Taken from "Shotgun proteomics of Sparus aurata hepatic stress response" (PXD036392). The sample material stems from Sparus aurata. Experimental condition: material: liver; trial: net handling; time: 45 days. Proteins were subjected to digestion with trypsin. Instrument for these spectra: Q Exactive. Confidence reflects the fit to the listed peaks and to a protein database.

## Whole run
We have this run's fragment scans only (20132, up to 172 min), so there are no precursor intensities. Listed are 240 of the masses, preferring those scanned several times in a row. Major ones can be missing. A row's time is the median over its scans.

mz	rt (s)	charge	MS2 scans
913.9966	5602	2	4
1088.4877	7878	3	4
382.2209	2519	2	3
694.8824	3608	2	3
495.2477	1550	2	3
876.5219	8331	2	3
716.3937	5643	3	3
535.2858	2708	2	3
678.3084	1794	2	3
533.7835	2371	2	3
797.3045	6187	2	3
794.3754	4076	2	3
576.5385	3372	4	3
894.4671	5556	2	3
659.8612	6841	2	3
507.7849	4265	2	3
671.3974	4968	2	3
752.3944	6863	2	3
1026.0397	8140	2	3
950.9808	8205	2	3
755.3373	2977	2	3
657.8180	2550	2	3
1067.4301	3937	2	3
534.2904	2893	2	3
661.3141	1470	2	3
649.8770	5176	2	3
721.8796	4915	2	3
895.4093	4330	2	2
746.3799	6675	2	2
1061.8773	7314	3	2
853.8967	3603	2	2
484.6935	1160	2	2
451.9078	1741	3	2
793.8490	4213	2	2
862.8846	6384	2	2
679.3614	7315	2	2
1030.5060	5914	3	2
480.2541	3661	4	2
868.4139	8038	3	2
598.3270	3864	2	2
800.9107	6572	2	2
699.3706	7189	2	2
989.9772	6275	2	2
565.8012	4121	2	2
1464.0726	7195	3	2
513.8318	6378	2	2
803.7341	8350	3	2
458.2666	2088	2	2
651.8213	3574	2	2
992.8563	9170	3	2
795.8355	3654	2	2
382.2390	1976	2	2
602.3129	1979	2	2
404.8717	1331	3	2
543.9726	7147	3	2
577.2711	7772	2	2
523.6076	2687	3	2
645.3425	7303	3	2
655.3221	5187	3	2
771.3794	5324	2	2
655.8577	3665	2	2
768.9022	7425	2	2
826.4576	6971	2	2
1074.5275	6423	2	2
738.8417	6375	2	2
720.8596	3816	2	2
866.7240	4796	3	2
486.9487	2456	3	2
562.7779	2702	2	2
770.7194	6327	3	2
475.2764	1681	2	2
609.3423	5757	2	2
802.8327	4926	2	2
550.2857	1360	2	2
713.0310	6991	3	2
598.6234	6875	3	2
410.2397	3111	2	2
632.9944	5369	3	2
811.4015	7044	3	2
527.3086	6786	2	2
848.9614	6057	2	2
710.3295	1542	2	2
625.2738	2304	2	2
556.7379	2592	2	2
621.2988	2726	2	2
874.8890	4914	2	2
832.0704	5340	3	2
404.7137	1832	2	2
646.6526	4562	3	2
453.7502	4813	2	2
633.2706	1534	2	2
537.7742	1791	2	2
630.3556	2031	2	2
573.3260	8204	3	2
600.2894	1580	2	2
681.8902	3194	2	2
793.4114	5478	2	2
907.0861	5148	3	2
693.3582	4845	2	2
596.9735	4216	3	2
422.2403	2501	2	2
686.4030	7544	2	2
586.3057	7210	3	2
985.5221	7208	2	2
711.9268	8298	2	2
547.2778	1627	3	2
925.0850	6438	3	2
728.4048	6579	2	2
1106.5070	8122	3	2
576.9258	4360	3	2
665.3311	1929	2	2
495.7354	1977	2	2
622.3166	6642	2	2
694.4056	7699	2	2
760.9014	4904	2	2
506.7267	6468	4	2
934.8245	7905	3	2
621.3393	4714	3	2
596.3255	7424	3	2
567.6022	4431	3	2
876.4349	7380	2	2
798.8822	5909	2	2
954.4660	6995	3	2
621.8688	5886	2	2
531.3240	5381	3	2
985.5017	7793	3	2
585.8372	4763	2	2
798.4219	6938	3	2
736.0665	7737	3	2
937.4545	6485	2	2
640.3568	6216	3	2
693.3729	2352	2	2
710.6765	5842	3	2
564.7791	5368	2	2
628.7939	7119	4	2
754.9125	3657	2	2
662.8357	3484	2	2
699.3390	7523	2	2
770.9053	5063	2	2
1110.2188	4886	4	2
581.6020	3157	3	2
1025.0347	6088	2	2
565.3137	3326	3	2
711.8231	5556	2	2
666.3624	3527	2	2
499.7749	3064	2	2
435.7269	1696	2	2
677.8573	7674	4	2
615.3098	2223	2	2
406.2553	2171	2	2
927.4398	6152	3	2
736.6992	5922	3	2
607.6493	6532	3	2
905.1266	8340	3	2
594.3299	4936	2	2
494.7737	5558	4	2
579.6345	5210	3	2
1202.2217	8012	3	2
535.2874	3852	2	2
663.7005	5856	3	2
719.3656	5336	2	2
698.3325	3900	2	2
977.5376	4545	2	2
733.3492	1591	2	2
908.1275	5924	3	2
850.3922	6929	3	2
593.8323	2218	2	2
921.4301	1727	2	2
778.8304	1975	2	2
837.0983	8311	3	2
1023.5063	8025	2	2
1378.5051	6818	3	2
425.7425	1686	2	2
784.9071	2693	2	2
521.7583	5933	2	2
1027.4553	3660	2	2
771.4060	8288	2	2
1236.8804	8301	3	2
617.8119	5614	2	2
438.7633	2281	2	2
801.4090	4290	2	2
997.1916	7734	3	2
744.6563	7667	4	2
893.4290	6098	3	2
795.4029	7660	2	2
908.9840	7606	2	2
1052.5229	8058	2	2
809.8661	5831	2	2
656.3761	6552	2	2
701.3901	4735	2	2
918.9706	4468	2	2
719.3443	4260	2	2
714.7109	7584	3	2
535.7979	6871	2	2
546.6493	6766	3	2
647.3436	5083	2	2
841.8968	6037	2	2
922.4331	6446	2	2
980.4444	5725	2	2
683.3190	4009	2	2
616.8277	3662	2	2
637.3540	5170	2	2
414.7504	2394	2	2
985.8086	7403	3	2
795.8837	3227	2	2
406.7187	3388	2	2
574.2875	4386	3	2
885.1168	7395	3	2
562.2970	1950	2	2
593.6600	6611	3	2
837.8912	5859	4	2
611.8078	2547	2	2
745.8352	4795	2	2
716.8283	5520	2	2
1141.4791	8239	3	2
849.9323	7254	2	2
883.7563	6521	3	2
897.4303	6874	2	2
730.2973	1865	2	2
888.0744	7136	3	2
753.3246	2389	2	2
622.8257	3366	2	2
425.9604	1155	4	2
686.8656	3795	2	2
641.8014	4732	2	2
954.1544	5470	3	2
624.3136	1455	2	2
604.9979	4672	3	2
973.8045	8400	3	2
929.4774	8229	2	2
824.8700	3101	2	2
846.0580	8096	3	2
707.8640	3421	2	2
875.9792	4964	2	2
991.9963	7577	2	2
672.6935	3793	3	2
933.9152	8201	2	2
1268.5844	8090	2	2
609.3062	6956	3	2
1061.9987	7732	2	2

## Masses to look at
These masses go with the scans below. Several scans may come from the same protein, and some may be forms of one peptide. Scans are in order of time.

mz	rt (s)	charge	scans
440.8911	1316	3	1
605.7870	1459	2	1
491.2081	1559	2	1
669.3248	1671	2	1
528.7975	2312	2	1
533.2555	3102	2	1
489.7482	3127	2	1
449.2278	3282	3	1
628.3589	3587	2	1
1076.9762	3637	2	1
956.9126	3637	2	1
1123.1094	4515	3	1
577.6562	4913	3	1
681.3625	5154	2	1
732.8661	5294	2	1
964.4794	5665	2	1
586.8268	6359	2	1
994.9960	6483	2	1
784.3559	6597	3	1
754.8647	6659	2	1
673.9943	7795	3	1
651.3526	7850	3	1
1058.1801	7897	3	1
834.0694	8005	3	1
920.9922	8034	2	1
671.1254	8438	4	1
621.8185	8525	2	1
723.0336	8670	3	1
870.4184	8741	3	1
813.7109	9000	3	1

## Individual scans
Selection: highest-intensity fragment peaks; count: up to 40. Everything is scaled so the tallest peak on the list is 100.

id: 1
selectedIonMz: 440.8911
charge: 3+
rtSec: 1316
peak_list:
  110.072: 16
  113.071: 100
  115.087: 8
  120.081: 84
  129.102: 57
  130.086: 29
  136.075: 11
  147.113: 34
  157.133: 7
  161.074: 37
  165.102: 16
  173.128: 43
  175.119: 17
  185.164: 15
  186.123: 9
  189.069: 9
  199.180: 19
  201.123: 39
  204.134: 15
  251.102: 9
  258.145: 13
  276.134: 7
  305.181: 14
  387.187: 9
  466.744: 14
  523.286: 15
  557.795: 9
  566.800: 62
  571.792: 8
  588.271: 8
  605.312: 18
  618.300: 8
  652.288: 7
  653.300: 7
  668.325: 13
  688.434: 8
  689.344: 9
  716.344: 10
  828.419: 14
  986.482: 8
Assignment: GMSISRPTGETGK
ID confidence: confident
Source protein: Beta-1,4-galactosyltransferase (B4GALT1, A0A671TXN2)
Annotation: 129.102 -> y1-H2O, 130.086 -> y1-NH3, 147.113 -> y1, 161.074 -> a2, 186.123 -> y2-H2O, 189.069 -> b2, 204.134 -> y2, 305.181 -> y3, 466.744 -> y9²⁺, 523.286 -> y10²⁺, 557.795 -> y11-H2O²⁺, 566.800 -> y11²⁺, 689.344 -> y7, 828.419 -> y8-NH3

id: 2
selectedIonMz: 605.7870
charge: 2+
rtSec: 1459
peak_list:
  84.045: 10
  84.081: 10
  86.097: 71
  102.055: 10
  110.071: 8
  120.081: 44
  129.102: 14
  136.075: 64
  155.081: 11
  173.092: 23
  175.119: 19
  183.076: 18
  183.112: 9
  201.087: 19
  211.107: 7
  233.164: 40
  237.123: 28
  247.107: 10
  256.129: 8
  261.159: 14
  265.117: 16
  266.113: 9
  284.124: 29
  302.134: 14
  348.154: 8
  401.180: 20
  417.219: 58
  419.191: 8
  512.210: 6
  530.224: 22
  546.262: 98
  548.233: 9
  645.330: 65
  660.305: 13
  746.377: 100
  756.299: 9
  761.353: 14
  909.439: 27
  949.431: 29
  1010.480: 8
Assignment: EATYTVEGGQR
ID confidence: confident
Source protein: Prohibitin (PHB2, A0A671UQP8)
Annotation: 84.045 -> immonium E-H2O, 102.055 -> a1, 136.075 -> immonium Y, 173.092 -> a2, 175.119 -> y1, 183.076 -> b2-H2O, 201.087 -> b2, 237.123 -> internal TY-CO, 247.107 -> internal TY-H2O, 265.117 -> internal TY, 284.124 -> b3-H2O, 302.134 -> b3, 417.219 -> y4, 546.262 -> y5, 548.233 -> b5-H2O, 645.330 -> y6, 746.377 -> y7, 909.439 -> y8, 1010.480 -> y9

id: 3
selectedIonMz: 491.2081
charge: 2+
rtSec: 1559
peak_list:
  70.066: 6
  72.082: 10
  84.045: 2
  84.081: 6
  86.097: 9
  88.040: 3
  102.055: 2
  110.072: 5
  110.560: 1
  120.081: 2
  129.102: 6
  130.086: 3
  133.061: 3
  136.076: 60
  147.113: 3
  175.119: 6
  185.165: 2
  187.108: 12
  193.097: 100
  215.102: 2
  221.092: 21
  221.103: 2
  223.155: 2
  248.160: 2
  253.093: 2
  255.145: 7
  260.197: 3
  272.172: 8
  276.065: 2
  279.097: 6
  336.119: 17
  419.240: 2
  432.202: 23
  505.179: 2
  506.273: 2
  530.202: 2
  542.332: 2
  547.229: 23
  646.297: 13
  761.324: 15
Assignment: GYDVDC[Carbamidomethyl]PR
ID confidence: confident
Source protein: glutamine--fructose-6-phosphate transaminase (isomerizing) (GFPT1, A0A671UJ77)
Annotation: 70.066 -> immonium P, 72.082 -> immonium V, 88.040 -> immonium D, 136.076 -> immonium Y, 175.119 -> y1, 187.108 -> internal DV-CO, 193.097 -> a2, 215.102 -> internal DV, 221.092 -> b2, 255.145 -> y2-NH3, 272.172 -> y2, 276.065 -> internal DC[Carbamidomethyl], 279.097 -> internal YD, 336.119 -> b3, 432.202 -> y3, 530.202 -> y4-NH3, 547.229 -> y4, 646.297 -> y5, 761.324 -> y6

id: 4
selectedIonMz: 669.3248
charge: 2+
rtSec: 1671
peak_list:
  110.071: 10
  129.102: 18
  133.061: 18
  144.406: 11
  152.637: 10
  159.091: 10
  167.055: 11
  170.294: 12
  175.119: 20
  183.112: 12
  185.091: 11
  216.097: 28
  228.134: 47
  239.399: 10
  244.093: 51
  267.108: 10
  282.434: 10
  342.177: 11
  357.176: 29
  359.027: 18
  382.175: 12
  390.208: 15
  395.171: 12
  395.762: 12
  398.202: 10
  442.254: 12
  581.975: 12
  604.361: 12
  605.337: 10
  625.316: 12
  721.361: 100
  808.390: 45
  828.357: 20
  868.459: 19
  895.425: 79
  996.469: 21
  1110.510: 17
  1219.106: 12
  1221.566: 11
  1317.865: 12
Assignment: LNNTSSPSFSQR
ID confidence: confident
Source protein: Copine-3 (CPNE1, A0A671YCU1)
Annotation: 175.119 -> y1, 185.091 -> internal SP, 216.097 -> internal NT, 228.134 -> b2, 342.177 -> b3, 390.208 -> y3, 721.361 -> y6, 808.390 -> y7, 895.425 -> y8, 996.469 -> y9, 1110.510 -> y10

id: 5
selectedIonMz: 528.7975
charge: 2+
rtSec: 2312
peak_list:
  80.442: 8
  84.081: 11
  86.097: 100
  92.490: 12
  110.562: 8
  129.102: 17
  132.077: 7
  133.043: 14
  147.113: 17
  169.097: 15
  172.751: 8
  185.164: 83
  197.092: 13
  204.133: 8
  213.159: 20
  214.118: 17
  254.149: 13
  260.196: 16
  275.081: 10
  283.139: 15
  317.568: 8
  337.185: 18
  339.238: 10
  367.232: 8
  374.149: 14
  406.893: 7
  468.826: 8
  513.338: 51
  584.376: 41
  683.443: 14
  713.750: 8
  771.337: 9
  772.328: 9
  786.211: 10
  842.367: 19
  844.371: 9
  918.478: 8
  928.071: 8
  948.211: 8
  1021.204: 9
Assignment: VNC[Carbamidomethyl]VAPGVIK
ID confidence: confident
Source protein: Dehydrogenase/reductase (SDR family) member 4 (dhrs4, A0A671UR37)
Annotation: 84.081 -> immonium K-NH3, 86.097 -> immonium L/I, 129.102 -> y1-H2O, 133.043 -> immonium C(cam), 147.113 -> y1, 169.097 -> internal AP, 185.164 -> internal VI-CO, 197.092 -> b2-NH3, 213.159 -> internal VI, 214.118 -> b2, 254.149 -> internal PGV, 260.196 -> y2, 275.081 -> internal NC[Carbamidomethyl], 367.232 -> internal PGVI, 374.149 -> b3, 513.338 -> y5, 584.376 -> y6, 683.443 -> y7

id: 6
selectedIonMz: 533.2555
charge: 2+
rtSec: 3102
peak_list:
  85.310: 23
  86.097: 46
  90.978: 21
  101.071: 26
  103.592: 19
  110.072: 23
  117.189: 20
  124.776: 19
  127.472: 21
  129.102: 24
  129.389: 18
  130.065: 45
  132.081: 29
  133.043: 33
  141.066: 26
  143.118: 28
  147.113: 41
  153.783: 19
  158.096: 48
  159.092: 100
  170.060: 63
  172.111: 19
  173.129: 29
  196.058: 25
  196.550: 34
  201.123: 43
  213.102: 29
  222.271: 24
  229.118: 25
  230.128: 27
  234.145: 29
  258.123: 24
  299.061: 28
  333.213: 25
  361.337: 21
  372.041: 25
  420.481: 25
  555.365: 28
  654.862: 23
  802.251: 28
Assignment: WAC[Carbamidomethyl]ISDVSK
ID confidence: possible
Source protein: Protein SEC13 homolog (SEC13, A0A671U550), if the peptide is right
Annotation: 86.097 -> immonium L/I, 129.102 -> y1-H2O, 133.043 -> immonium C(cam), 147.113 -> y1, 159.092 -> immonium W, 230.128 -> a2, 234.145 -> y2, 258.123 -> b2, 333.213 -> y3

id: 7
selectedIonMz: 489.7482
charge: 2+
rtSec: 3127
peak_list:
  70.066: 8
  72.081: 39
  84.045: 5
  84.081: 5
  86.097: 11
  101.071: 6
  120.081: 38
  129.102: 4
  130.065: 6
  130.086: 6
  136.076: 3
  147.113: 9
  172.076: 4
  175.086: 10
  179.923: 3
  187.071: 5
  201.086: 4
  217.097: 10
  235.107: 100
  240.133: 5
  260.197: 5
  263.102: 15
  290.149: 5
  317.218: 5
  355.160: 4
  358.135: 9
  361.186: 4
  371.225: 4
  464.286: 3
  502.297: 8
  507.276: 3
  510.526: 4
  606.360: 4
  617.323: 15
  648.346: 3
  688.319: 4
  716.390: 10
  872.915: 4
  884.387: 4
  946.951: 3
Assignment: DFVDNQLK
ID confidence: confident
Source protein: Thioredoxin domain-containing protein 5 (TXNDC5, A0A671VP65)
Annotation: 72.081 -> immonium V, 84.045 -> immonium Q-NH3, 84.081 -> immonium K-NH3, 86.097 -> immonium L/I, 101.071 -> immonium Q, 120.081 -> immonium F, 129.102 -> y1-H2O, 130.086 -> y1-NH3, 147.113 -> y1, 235.107 -> a2, 260.197 -> y2, 263.102 -> b2, 358.135 -> internal DNQ, 371.225 -> y3-NH3, 502.297 -> y4, 617.323 -> y5, 716.390 -> y6

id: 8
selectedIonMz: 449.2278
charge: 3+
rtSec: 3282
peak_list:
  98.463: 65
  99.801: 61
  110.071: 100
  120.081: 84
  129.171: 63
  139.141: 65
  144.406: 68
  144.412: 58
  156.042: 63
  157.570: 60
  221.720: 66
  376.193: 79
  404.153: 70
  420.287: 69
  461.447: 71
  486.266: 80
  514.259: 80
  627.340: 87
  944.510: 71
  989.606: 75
Assignment: DRLELLDDNSR
ID confidence: probable
Source protein: Clathrin light chain (CLTA, A0A671V0X9)
Annotation: 376.193 -> y3, 486.266 -> a4, 514.259 -> b4, 627.340 -> b5

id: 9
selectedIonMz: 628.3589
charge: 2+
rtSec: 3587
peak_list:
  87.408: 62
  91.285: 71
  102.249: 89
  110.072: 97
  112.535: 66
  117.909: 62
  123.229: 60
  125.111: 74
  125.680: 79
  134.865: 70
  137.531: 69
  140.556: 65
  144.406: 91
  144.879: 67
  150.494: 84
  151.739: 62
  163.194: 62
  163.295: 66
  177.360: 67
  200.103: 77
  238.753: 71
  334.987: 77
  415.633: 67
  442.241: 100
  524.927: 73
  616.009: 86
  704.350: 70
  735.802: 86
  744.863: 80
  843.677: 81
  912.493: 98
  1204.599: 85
Assignment: no reliable match

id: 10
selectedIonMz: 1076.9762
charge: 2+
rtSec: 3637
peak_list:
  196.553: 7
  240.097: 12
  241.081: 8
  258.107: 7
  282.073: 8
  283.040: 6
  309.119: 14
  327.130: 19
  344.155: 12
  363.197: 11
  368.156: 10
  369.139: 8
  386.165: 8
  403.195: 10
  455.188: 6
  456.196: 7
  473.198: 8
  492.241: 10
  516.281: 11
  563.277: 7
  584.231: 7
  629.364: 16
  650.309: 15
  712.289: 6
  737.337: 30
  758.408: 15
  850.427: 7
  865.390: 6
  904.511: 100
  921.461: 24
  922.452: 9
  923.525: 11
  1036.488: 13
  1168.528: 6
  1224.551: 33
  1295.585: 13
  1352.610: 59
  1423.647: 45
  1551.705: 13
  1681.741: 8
Assignment: ESQQEQAGAGMDALSSAETSR
ID confidence: probable
Not ruled out: EQSQEQAGAGMDALSSAETSR, unlikely
The peaks leave doubt about the order of one residue pair.
Source protein: 2-oxo-4-hydroxy-4-carboxy-5-ureidoimidazoline decarboxylase (urad, A0A671TX04)
Annotation for the leading candidate: 240.097 -> internal QE-H2O, 258.107 -> internal QE, 327.130 -> b3-H2O, 344.155 -> internal SQQ, 363.197 -> y3, 368.156 -> internal QQE-H2O, 386.165 -> internal QQE, 455.188 -> b4-H2O, 473.198 -> b4, 492.241 -> y4, 563.277 -> y5, 584.231 -> b5-H2O, 650.309 -> y6, 712.289 -> b6-H2O, 737.337 -> y7, 850.427 -> y8, 921.461 -> y9, 1036.488 -> y10, 1224.551 -> y12, 1295.585 -> y13, 1352.610 -> y14, 1423.647 -> y15, 1551.705 -> y16

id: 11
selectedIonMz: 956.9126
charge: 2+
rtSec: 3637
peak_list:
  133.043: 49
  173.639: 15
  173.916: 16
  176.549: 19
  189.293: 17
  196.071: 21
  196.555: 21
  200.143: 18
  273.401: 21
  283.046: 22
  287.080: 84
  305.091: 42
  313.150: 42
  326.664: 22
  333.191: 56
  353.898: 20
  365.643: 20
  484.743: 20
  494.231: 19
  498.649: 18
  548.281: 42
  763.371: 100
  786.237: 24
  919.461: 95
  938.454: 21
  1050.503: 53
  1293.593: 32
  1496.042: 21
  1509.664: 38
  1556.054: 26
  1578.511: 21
Assignment: GSC[Carbamidomethyl]VSENEMGVGGTSQWK
ID confidence: probable
Source protein: Protein transport protein SEC23 (SEC23B, A0A671TXD4)
Annotation: 133.043 -> immonium C(cam), 287.080 -> b3-H2O, 305.091 -> b3, 333.191 -> y2, 548.281 -> y4, 763.371 -> y7, 919.461 -> y9, 1050.503 -> y10, 1293.593 -> y12, 1509.664 -> y14

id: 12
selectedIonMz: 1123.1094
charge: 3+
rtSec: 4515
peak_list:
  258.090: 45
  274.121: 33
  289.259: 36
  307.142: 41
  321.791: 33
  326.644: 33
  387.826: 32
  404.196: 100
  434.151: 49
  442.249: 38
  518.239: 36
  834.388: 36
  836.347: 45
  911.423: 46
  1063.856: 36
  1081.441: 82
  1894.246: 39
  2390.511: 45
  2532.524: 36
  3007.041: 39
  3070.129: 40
Assignment: C[Carbamidomethyl]LC[Carbamidomethyl]PTGFNYEQGGGGC[Carbamidomethyl]ADVNEC[Carbamidomethyl]STSQNPC[Carbamidomethyl]K
ID confidence: probable
Source protein: Fibrillin-1 (FBN1, A0A671W6E2)
Annotation: 258.090 -> internal C[Carbamidomethyl]P, 274.121 -> b2, 307.142 -> y2, 404.196 -> y3, 434.151 -> b3, 518.239 -> y4, 836.347 -> b7, 1081.441 -> y9

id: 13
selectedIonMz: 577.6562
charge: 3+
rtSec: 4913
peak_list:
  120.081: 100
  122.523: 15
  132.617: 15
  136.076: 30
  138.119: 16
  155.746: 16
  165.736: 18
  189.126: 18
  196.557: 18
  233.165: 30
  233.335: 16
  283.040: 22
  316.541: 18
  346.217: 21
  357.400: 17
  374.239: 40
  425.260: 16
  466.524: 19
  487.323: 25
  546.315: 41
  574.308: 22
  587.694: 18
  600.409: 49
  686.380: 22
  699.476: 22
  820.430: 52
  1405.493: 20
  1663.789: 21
Assignment: GRVNFENNTVILGGLK
ID confidence: probable
Source protein: glutamine--fructose-6-phosphate transaminase (isomerizing) (GFPT1, A0A671UJ77)
Annotation: 120.081 -> immonium F, 374.239 -> y4, 487.323 -> y5, 546.315 -> a5, 574.308 -> b5, 600.409 -> y6, 699.476 -> y7

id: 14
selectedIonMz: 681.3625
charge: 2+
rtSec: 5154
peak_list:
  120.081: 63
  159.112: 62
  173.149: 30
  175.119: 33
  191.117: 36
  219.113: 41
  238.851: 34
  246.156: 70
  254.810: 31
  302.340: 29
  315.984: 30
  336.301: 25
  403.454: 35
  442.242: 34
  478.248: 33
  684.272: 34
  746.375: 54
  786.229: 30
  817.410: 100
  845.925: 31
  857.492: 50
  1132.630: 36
Assignment: FALNVAGQSLDAR
ID confidence: probable
Source protein: Peroxisomal bifunctional enzyme (EHHADH, A0A671Z256)
Annotation: 120.081 -> immonium F, 175.119 -> y1, 191.117 -> a2, 219.113 -> b2, 246.156 -> y2, 746.375 -> y7, 817.410 -> y8

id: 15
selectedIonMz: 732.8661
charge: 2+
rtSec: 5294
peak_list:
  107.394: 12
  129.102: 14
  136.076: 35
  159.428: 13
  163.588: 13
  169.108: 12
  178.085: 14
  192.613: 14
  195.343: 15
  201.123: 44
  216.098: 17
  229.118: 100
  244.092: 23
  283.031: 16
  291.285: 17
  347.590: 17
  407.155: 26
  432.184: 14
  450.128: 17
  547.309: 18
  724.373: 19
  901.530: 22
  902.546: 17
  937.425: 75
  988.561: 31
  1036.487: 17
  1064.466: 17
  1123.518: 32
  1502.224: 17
Assignment: VELSVSC[Carbamidomethyl]SDLLDK
ID confidence: probable
Source protein: Copine-3 (CPNE1, A0A671YCU1)
Annotation: 129.102 -> y1-H2O, 201.123 -> a2, 229.118 -> b2, 450.128 -> internal SC[Carbamidomethyl]SD, 937.425 -> y8, 1036.487 -> y9, 1123.518 -> y10

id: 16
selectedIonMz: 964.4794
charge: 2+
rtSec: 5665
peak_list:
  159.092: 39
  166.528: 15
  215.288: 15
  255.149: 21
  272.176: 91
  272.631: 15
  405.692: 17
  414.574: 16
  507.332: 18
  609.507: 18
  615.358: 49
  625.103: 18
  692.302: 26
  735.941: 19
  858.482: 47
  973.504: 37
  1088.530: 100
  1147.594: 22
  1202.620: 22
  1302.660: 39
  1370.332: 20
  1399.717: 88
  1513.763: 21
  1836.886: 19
Assignment: WIDNPTIDDSGVGQAAIR
ID confidence: probable
Source protein: Vinculin (VCL, A0A671YIS2)
Annotation: 159.092 -> immonium W, 272.176 -> a2, 615.358 -> y6, 858.482 -> y9, 973.504 -> y10, 1088.530 -> y11, 1302.660 -> y13, 1399.717 -> y14, 1513.763 -> y15

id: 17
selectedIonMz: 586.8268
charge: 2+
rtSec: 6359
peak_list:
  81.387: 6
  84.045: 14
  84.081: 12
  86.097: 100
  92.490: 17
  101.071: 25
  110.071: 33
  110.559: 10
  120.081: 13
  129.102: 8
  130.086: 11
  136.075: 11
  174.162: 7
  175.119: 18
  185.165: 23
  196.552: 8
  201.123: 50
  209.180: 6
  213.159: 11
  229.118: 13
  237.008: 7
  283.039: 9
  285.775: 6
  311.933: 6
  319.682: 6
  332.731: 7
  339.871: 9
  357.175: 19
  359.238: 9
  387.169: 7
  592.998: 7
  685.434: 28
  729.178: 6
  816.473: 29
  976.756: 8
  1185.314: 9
Assignment: DLQMVNIALR
ID confidence: confident
Source protein: Prohibitin (PHB2, A0A671UQP8)
Annotation: 84.045 -> immonium Q-NH3, 86.097 -> immonium L/I, 101.071 -> immonium Q, 175.119 -> y1, 201.123 -> a2, 229.118 -> b2, 357.175 -> b3, 359.238 -> y3, 685.434 -> y6, 816.473 -> y7

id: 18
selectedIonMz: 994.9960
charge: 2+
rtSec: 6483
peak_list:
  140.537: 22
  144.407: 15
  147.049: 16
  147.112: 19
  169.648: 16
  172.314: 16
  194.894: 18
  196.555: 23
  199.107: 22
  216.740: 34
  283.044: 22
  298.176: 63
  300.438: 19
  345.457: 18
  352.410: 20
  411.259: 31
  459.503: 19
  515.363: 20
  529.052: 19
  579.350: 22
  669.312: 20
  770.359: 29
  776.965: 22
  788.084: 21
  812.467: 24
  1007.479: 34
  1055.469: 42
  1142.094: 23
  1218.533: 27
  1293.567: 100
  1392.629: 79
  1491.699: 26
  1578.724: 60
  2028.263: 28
Assignment: TPVISVVGNDAC[Carbamidomethyl]WSQISR
ID confidence: probable
Source protein: 2-hydroxyacyl-CoA lyase 2 (ILVBL, A0A671VCM6)
Annotation: 199.107 -> b2, 298.176 -> b3, 411.259 -> b4, 579.350 -> b6-H2O, 1007.479 -> y8, 1218.533 -> y10-H2O, 1293.567 -> y11, 1392.629 -> y12, 1491.699 -> y13, 1578.724 -> y14

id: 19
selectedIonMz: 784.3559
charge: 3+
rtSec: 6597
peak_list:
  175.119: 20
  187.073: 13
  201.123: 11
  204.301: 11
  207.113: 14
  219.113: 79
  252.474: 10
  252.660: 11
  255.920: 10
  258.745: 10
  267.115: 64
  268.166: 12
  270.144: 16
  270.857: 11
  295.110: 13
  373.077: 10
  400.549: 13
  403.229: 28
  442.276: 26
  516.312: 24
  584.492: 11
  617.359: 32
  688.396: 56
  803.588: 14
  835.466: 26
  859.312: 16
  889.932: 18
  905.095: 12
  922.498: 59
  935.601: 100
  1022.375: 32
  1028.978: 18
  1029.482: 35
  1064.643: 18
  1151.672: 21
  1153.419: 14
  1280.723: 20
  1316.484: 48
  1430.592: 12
Assignment: YMYDNRENDDISFATLVER
ID confidence: confident
Source protein: glutamine--fructose-6-phosphate transaminase (isomerizing) (GFPT1, A0A671UJ77)
Annotation: 175.119 -> y1, 201.123 -> internal IS, 219.113 -> internal FA, 267.115 -> a2, 295.110 -> b2, 403.229 -> y3, 516.312 -> y4, 617.359 -> y5, 688.396 -> y6, 835.466 -> y7, 889.932 -> y15²⁺, 922.498 -> y8, 1028.978 -> y17²⁺, 1029.482 -> y17²⁺ isotope, 1316.484 -> b10
Looks chimeric with: SSIESEPALVLGPLR (2+), giving 442.276 -> y4, 935.601 -> y9, 1064.643 -> y10, 1151.672 -> y11, 1280.723 -> y12

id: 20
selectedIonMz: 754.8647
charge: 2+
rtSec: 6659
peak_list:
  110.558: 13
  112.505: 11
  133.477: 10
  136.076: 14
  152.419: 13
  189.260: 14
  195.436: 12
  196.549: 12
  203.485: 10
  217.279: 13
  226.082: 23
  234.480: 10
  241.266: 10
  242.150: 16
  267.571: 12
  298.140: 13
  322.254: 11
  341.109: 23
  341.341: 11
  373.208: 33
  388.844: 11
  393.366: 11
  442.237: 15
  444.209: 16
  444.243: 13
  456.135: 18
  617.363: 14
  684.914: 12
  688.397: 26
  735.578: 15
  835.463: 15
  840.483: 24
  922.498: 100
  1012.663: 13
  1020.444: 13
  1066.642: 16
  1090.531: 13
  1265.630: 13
Compared with scan 19, this peptide measures about 842.33 Da lighter. The peaks in common include scan 19's y5, y6, y7 and y8.
Assignment: ENDDISFATLVER
ID confidence: probable
Source protein: glutamine--fructose-6-phosphate transaminase (isomerizing) (GFPT1, A0A671UJ77)
Annotation: 226.082 -> b2-H2O, 341.109 -> b3-H2O, 456.135 -> b4-H2O, 617.363 -> y5, 688.397 -> y6, 835.463 -> y7, 922.498 -> y8, 1265.630 -> y11
Looks chimeric with: SDIQLLSPVLAPEK (2+), giving 373.208 -> y3, 444.209 -> b4, 444.243 -> y4, 840.483 -> y8, 1066.642 -> y10

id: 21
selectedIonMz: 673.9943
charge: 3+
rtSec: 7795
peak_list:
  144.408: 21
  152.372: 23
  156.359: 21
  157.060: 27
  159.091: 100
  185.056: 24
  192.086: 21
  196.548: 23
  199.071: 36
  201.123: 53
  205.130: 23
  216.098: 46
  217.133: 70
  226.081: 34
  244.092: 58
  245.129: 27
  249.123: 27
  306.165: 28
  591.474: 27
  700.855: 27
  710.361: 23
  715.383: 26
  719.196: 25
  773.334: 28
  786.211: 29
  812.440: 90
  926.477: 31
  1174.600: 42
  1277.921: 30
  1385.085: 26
Assignment: NEWATPFTFNPGHFLNK
ID confidence: probable
Source protein: Cytochrome P450, family 2, subfamily P, polypeptide 6 (LOC115591593, A0A671V956)
Annotation: 159.091 -> immonium W, 216.098 -> a2, 217.133 -> internal PF-CO, 226.081 -> b2-H2O, 244.092 -> b2, 245.129 -> internal PF, 249.123 -> internal FT, 700.855 -> y12-H2O²⁺, 715.383 -> y6, 812.440 -> y7, 926.477 -> y8, 1174.600 -> y10

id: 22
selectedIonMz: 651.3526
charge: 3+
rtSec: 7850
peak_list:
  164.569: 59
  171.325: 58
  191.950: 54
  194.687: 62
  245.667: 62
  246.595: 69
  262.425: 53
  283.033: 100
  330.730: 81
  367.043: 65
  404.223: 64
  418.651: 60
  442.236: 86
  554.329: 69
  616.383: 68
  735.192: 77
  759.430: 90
Assignment: QLLQAPLDDAQEILQTR
ID confidence: possible
Source protein: Protein transport protein SEC23 (SEC23B, A0A671TXD4), if the peptide is right
Annotation: 404.223 -> y3, 554.329 -> b5, 759.430 -> y6

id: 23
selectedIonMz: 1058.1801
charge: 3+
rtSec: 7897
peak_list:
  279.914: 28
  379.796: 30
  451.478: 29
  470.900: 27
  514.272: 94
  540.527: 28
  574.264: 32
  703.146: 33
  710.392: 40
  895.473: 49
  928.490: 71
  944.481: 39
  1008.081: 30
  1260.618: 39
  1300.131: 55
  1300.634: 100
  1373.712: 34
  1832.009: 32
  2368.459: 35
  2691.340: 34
Assignment: VC[Carbamidomethyl]SLNPSTTLGMYFEVVNQHNAPVPQGGR
ID confidence: possible
Source protein: Protein transport protein SEC23 (SEC23B, A0A671TXD4), if the peptide is right
Annotation: 514.272 -> y5, 574.264 -> b5, 710.392 -> y7, 895.473 -> y9, 1300.131 -> y24²⁺, 1300.634 -> y24²⁺ isotope, 1373.712 -> y13

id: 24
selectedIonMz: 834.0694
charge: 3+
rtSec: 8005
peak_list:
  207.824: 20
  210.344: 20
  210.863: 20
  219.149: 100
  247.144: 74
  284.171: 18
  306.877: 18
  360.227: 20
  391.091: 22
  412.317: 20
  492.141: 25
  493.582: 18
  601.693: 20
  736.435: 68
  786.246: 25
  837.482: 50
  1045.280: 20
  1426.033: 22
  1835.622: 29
Assignment: VFIWTC[Carbamidomethyl]DDPAGNTWTPELLHK
ID confidence: probable
Source protein: Protein SEC13 homolog (SEC13, A0A671U550)
Annotation: 219.149 -> a2, 247.144 -> b2, 284.171 -> y2, 360.227 -> b3, 391.091 -> internal C[Carbamidomethyl]DD, 492.141 -> internal TC[Carbamidomethyl]DD, 736.435 -> y6, 837.482 -> y7

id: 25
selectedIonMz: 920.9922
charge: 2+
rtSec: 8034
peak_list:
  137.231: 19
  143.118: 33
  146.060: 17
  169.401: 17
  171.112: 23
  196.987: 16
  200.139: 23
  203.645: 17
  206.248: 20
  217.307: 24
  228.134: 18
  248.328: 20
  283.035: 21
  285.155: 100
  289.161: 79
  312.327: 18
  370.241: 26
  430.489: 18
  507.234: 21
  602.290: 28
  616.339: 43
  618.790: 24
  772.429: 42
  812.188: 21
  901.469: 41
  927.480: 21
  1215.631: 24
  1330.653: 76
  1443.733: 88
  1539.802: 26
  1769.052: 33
Assignment: GINILDSNLEGVVLDNR
ID confidence: confident
Source protein: Complement component C8 beta chain (C8B, A0A671W8S1)
Annotation: 143.118 -> a2, 171.112 -> b2, 200.139 -> internal IN-CO, 228.134 -> internal IN, 285.155 -> b3, 289.161 -> y2, 616.339 -> y5, 772.429 -> y7, 901.469 -> y8, 1215.631 -> y11, 1330.653 -> y12, 1443.733 -> y13, 1539.802 -> y14-NH3

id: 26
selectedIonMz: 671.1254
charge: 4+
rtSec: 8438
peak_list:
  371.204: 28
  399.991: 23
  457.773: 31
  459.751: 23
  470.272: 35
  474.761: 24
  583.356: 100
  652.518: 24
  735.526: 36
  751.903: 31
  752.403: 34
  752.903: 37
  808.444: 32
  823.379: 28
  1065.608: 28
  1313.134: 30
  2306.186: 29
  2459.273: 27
Assignment: RVDVLPLGSGAIAGTPFDIDRELLR as its M+1 isotope
ID confidence: probable
Source protein: Argininosuccinate lyase (ASL, A0A671W5Y1)
Annotation: 371.204 -> b3, 457.773 -> y7²⁺, 470.272 -> b4, 583.356 -> b5, 751.903 -> y13²⁺, 752.403 -> y13²⁺ isotope, 752.903 -> y13²⁺ 2nd isotope, 808.444 -> y14²⁺, 1065.608 -> b11

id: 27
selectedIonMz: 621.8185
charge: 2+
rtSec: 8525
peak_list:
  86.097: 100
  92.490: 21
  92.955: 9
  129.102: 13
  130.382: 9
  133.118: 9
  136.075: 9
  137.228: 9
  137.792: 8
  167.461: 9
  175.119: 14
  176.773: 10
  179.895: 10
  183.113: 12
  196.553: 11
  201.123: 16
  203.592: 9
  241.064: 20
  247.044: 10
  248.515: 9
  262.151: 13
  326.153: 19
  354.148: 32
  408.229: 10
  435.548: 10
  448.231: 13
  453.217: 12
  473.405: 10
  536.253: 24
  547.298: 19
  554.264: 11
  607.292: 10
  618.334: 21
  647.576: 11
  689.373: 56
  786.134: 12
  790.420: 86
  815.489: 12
Assignment: C[Pyro-carbamidomethyl]PIVTAAVWSR
ID confidence: likely
Source protein: 2-oxo-4-hydroxy-4-carboxy-5-ureidoimidazoline decarboxylase (urad, A0A671TX04), if the peptide is right
Annotation: 86.097 -> immonium L/I, 175.119 -> y1, 183.113 -> internal VT-H2O, 201.123 -> internal VT, 241.064 -> b2, 262.151 -> y2, 326.153 -> a3, 354.148 -> b3, 448.231 -> y3, 453.217 -> b4, 536.253 -> b5-H2O, 547.298 -> y4, 554.264 -> b5, 607.292 -> b6-H2O, 618.334 -> y5, 689.373 -> y6, 790.420 -> y7

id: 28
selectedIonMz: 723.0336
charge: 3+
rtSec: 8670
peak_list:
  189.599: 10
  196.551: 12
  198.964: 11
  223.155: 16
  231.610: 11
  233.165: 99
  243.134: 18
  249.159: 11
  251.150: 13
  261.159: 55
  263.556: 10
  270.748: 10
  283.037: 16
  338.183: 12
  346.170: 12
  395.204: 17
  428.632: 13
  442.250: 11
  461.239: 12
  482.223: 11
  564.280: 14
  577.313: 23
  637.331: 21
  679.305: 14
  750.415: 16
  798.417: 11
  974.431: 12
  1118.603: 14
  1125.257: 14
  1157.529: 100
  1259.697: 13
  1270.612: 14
Assignment: LFLEAVSHLPSFFDC[Carbamidomethyl]LGSK
ID confidence: probable
Source protein: Glycolipid transfer protein b (LOC115592749, A0A671XTK3)
Annotation: 223.155 -> internal HL-CO, 233.165 -> a2, 243.134 -> internal LE, 251.150 -> internal HL, 261.159 -> b2, 338.183 -> internal SHL, 395.204 -> internal AVSH, 461.239 -> internal FLEA, 564.280 -> y5, 679.305 -> y6, 1157.529 -> y10, 1270.612 -> y11

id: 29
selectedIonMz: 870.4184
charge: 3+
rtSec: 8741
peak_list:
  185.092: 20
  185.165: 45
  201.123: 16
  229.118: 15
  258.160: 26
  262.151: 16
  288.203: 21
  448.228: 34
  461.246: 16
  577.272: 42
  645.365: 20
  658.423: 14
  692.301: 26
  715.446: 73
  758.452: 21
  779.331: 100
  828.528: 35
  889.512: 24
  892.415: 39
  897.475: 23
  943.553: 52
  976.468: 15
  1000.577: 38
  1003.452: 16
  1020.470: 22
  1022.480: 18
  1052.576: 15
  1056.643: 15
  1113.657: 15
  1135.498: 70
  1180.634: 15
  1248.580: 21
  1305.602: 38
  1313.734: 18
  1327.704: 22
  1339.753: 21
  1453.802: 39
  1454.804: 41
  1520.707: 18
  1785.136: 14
Assignment: LVTTEEMTAISQGLDQISDEWSR
ID confidence: confident
Source protein: Argininosuccinate lyase (ASL, A0A671W5Y1)
Annotation: 185.165 -> a2, 201.123 -> internal VT, 229.118 -> internal LD, 262.151 -> y2, 448.228 -> y3, 577.272 -> y4, 692.301 -> y5, 779.331 -> y6, 892.415 -> y7, 976.468 -> b9, 1003.452 -> y8-NH3, 1020.470 -> y8, 1135.498 -> y9, 1248.580 -> y10, 1305.602 -> y11, 1520.707 -> y13

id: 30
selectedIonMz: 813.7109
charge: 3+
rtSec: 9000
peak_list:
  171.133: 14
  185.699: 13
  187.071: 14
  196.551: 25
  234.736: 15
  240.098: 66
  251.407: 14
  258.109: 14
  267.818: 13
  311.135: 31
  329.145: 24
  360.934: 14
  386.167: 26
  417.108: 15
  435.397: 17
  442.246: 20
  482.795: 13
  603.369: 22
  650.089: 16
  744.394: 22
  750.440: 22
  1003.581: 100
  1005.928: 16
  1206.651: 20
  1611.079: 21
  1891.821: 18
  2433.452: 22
Assignment: [Acetyl]-AGSAGEWC[Carbamidomethyl]LMESDPGVFTELIK
ID confidence: probable
Source protein: Ubiquitin carboxyl-terminal hydrolase (UCHL5, A0A671VQX5)
Annotation: 187.071 -> internal GE, 240.098 -> b3-H2O, 258.109 -> b3, 311.135 -> b4-H2O, 329.145 -> b4, 386.167 -> b5, 603.369 -> y5, 750.440 -> y6, 1003.581 -> y9

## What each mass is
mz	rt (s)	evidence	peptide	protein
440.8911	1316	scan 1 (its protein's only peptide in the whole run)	GMSISRPTGETGK	B4GALT1 (rests on one peptide)
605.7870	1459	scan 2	EATYTVEGGQR	PHB2
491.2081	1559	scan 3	GYDVDC[Carbamidomethyl]PR	GFPT1
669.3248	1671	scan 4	LNNTSSPSFSQR	CPNE1
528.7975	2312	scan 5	VNC[Carbamidomethyl]VAPGVIK	dhrs4
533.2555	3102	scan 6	WAC[Carbamidomethyl]ISDVSK (only a guess)	SEC13, if the peptide is right
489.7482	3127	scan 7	DFVDNQLK	TXNDC5
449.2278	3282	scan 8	DRLELLDDNSR	CLTA
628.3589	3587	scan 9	no label	-
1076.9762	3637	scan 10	ESQQEQAGAGMDALSSAETSR	urad
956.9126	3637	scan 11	GSC[Carbamidomethyl]VSENEMGVGGTSQWK	SEC23B
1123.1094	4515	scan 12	C[Carbamidomethyl]LC[Carbamidomethyl]PTGFNYEQGGGGC[Carbamidomethyl]ADVNEC[Carbamidomethyl]STSQNPC[Carbamidomethyl]K	FBN1
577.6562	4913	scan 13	GRVNFENNTVILGGLK	GFPT1
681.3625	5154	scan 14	FALNVAGQSLDAR	EHHADH
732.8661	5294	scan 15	VELSVSC[Carbamidomethyl]SDLLDK	CPNE1
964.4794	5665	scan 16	WIDNPTIDDSGVGQAAIR	VCL
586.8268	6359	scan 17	DLQMVNIALR	PHB2
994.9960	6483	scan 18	TPVISVVGNDAC[Carbamidomethyl]WSQISR	ILVBL
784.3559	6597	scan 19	YMYDNRENDDISFATLVER	GFPT1
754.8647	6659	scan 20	ENDDISFATLVER	GFPT1
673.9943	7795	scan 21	NEWATPFTFNPGHFLNK	Cytochrome P450, family 2, subfamily P, polypeptide 6 (A0A671V956)
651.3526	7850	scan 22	QLLQAPLDDAQEILQTR (uncertain)	SEC23B, if the peptide is right
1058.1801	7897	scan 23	VC[Carbamidomethyl]SLNPSTTLGMYFEVVNQHNAPVPQGGR (uncertain)	SEC23B, if the peptide is right
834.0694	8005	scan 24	VFIWTC[Carbamidomethyl]DDPAGNTWTPELLHK	SEC13
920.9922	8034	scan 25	GINILDSNLEGVVLDNR	C8B
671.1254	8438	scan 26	RVDVLPLGSGAIAGTPFDIDRELLR as its M+1 isotope	ASL
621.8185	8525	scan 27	C[Pyro-carbamidomethyl]PIVTAAVWSR (uncertain)	urad, if the peptide is right
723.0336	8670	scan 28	LFLEAVSHLPSFFDC[Carbamidomethyl]LGSK	Glycolipid transfer protein b (A0A671XTK3)
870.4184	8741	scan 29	LVTTEEMTAISQGLDQISDEWSR	ASL
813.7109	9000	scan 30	[Acetyl]-AGSAGEWC[Carbamidomethyl]LMESDPGVFTELIK	UCHL5

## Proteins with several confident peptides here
- Scans 2 and 17: 2 peptides of Prohibitin (PHB2, A0A671UQP8). These scans cover residues 46-56 and 106-115 of its 301 residues.
- Scans 3, 13, 19 and 20: 4 peptides of glutamine--fructose-6-phosphate transaminase (isomerizing) (GFPT1, A0A671UJ77). These scans cover residues 158-176, 343-358 and 666-673 of its 682 residues.
- Scans 4 and 15: 2 peptides of Copine-3 (CPNE1, A0A671YCU1). These scans cover residues 8-20 and 50-61 of its 530 residues.
- Scans 26 and 29: 2 peptides of Argininosuccinate lyase (ASL, A0A671W5Y1). These scans cover residues 119-141 and 258-282 of its 529 residues.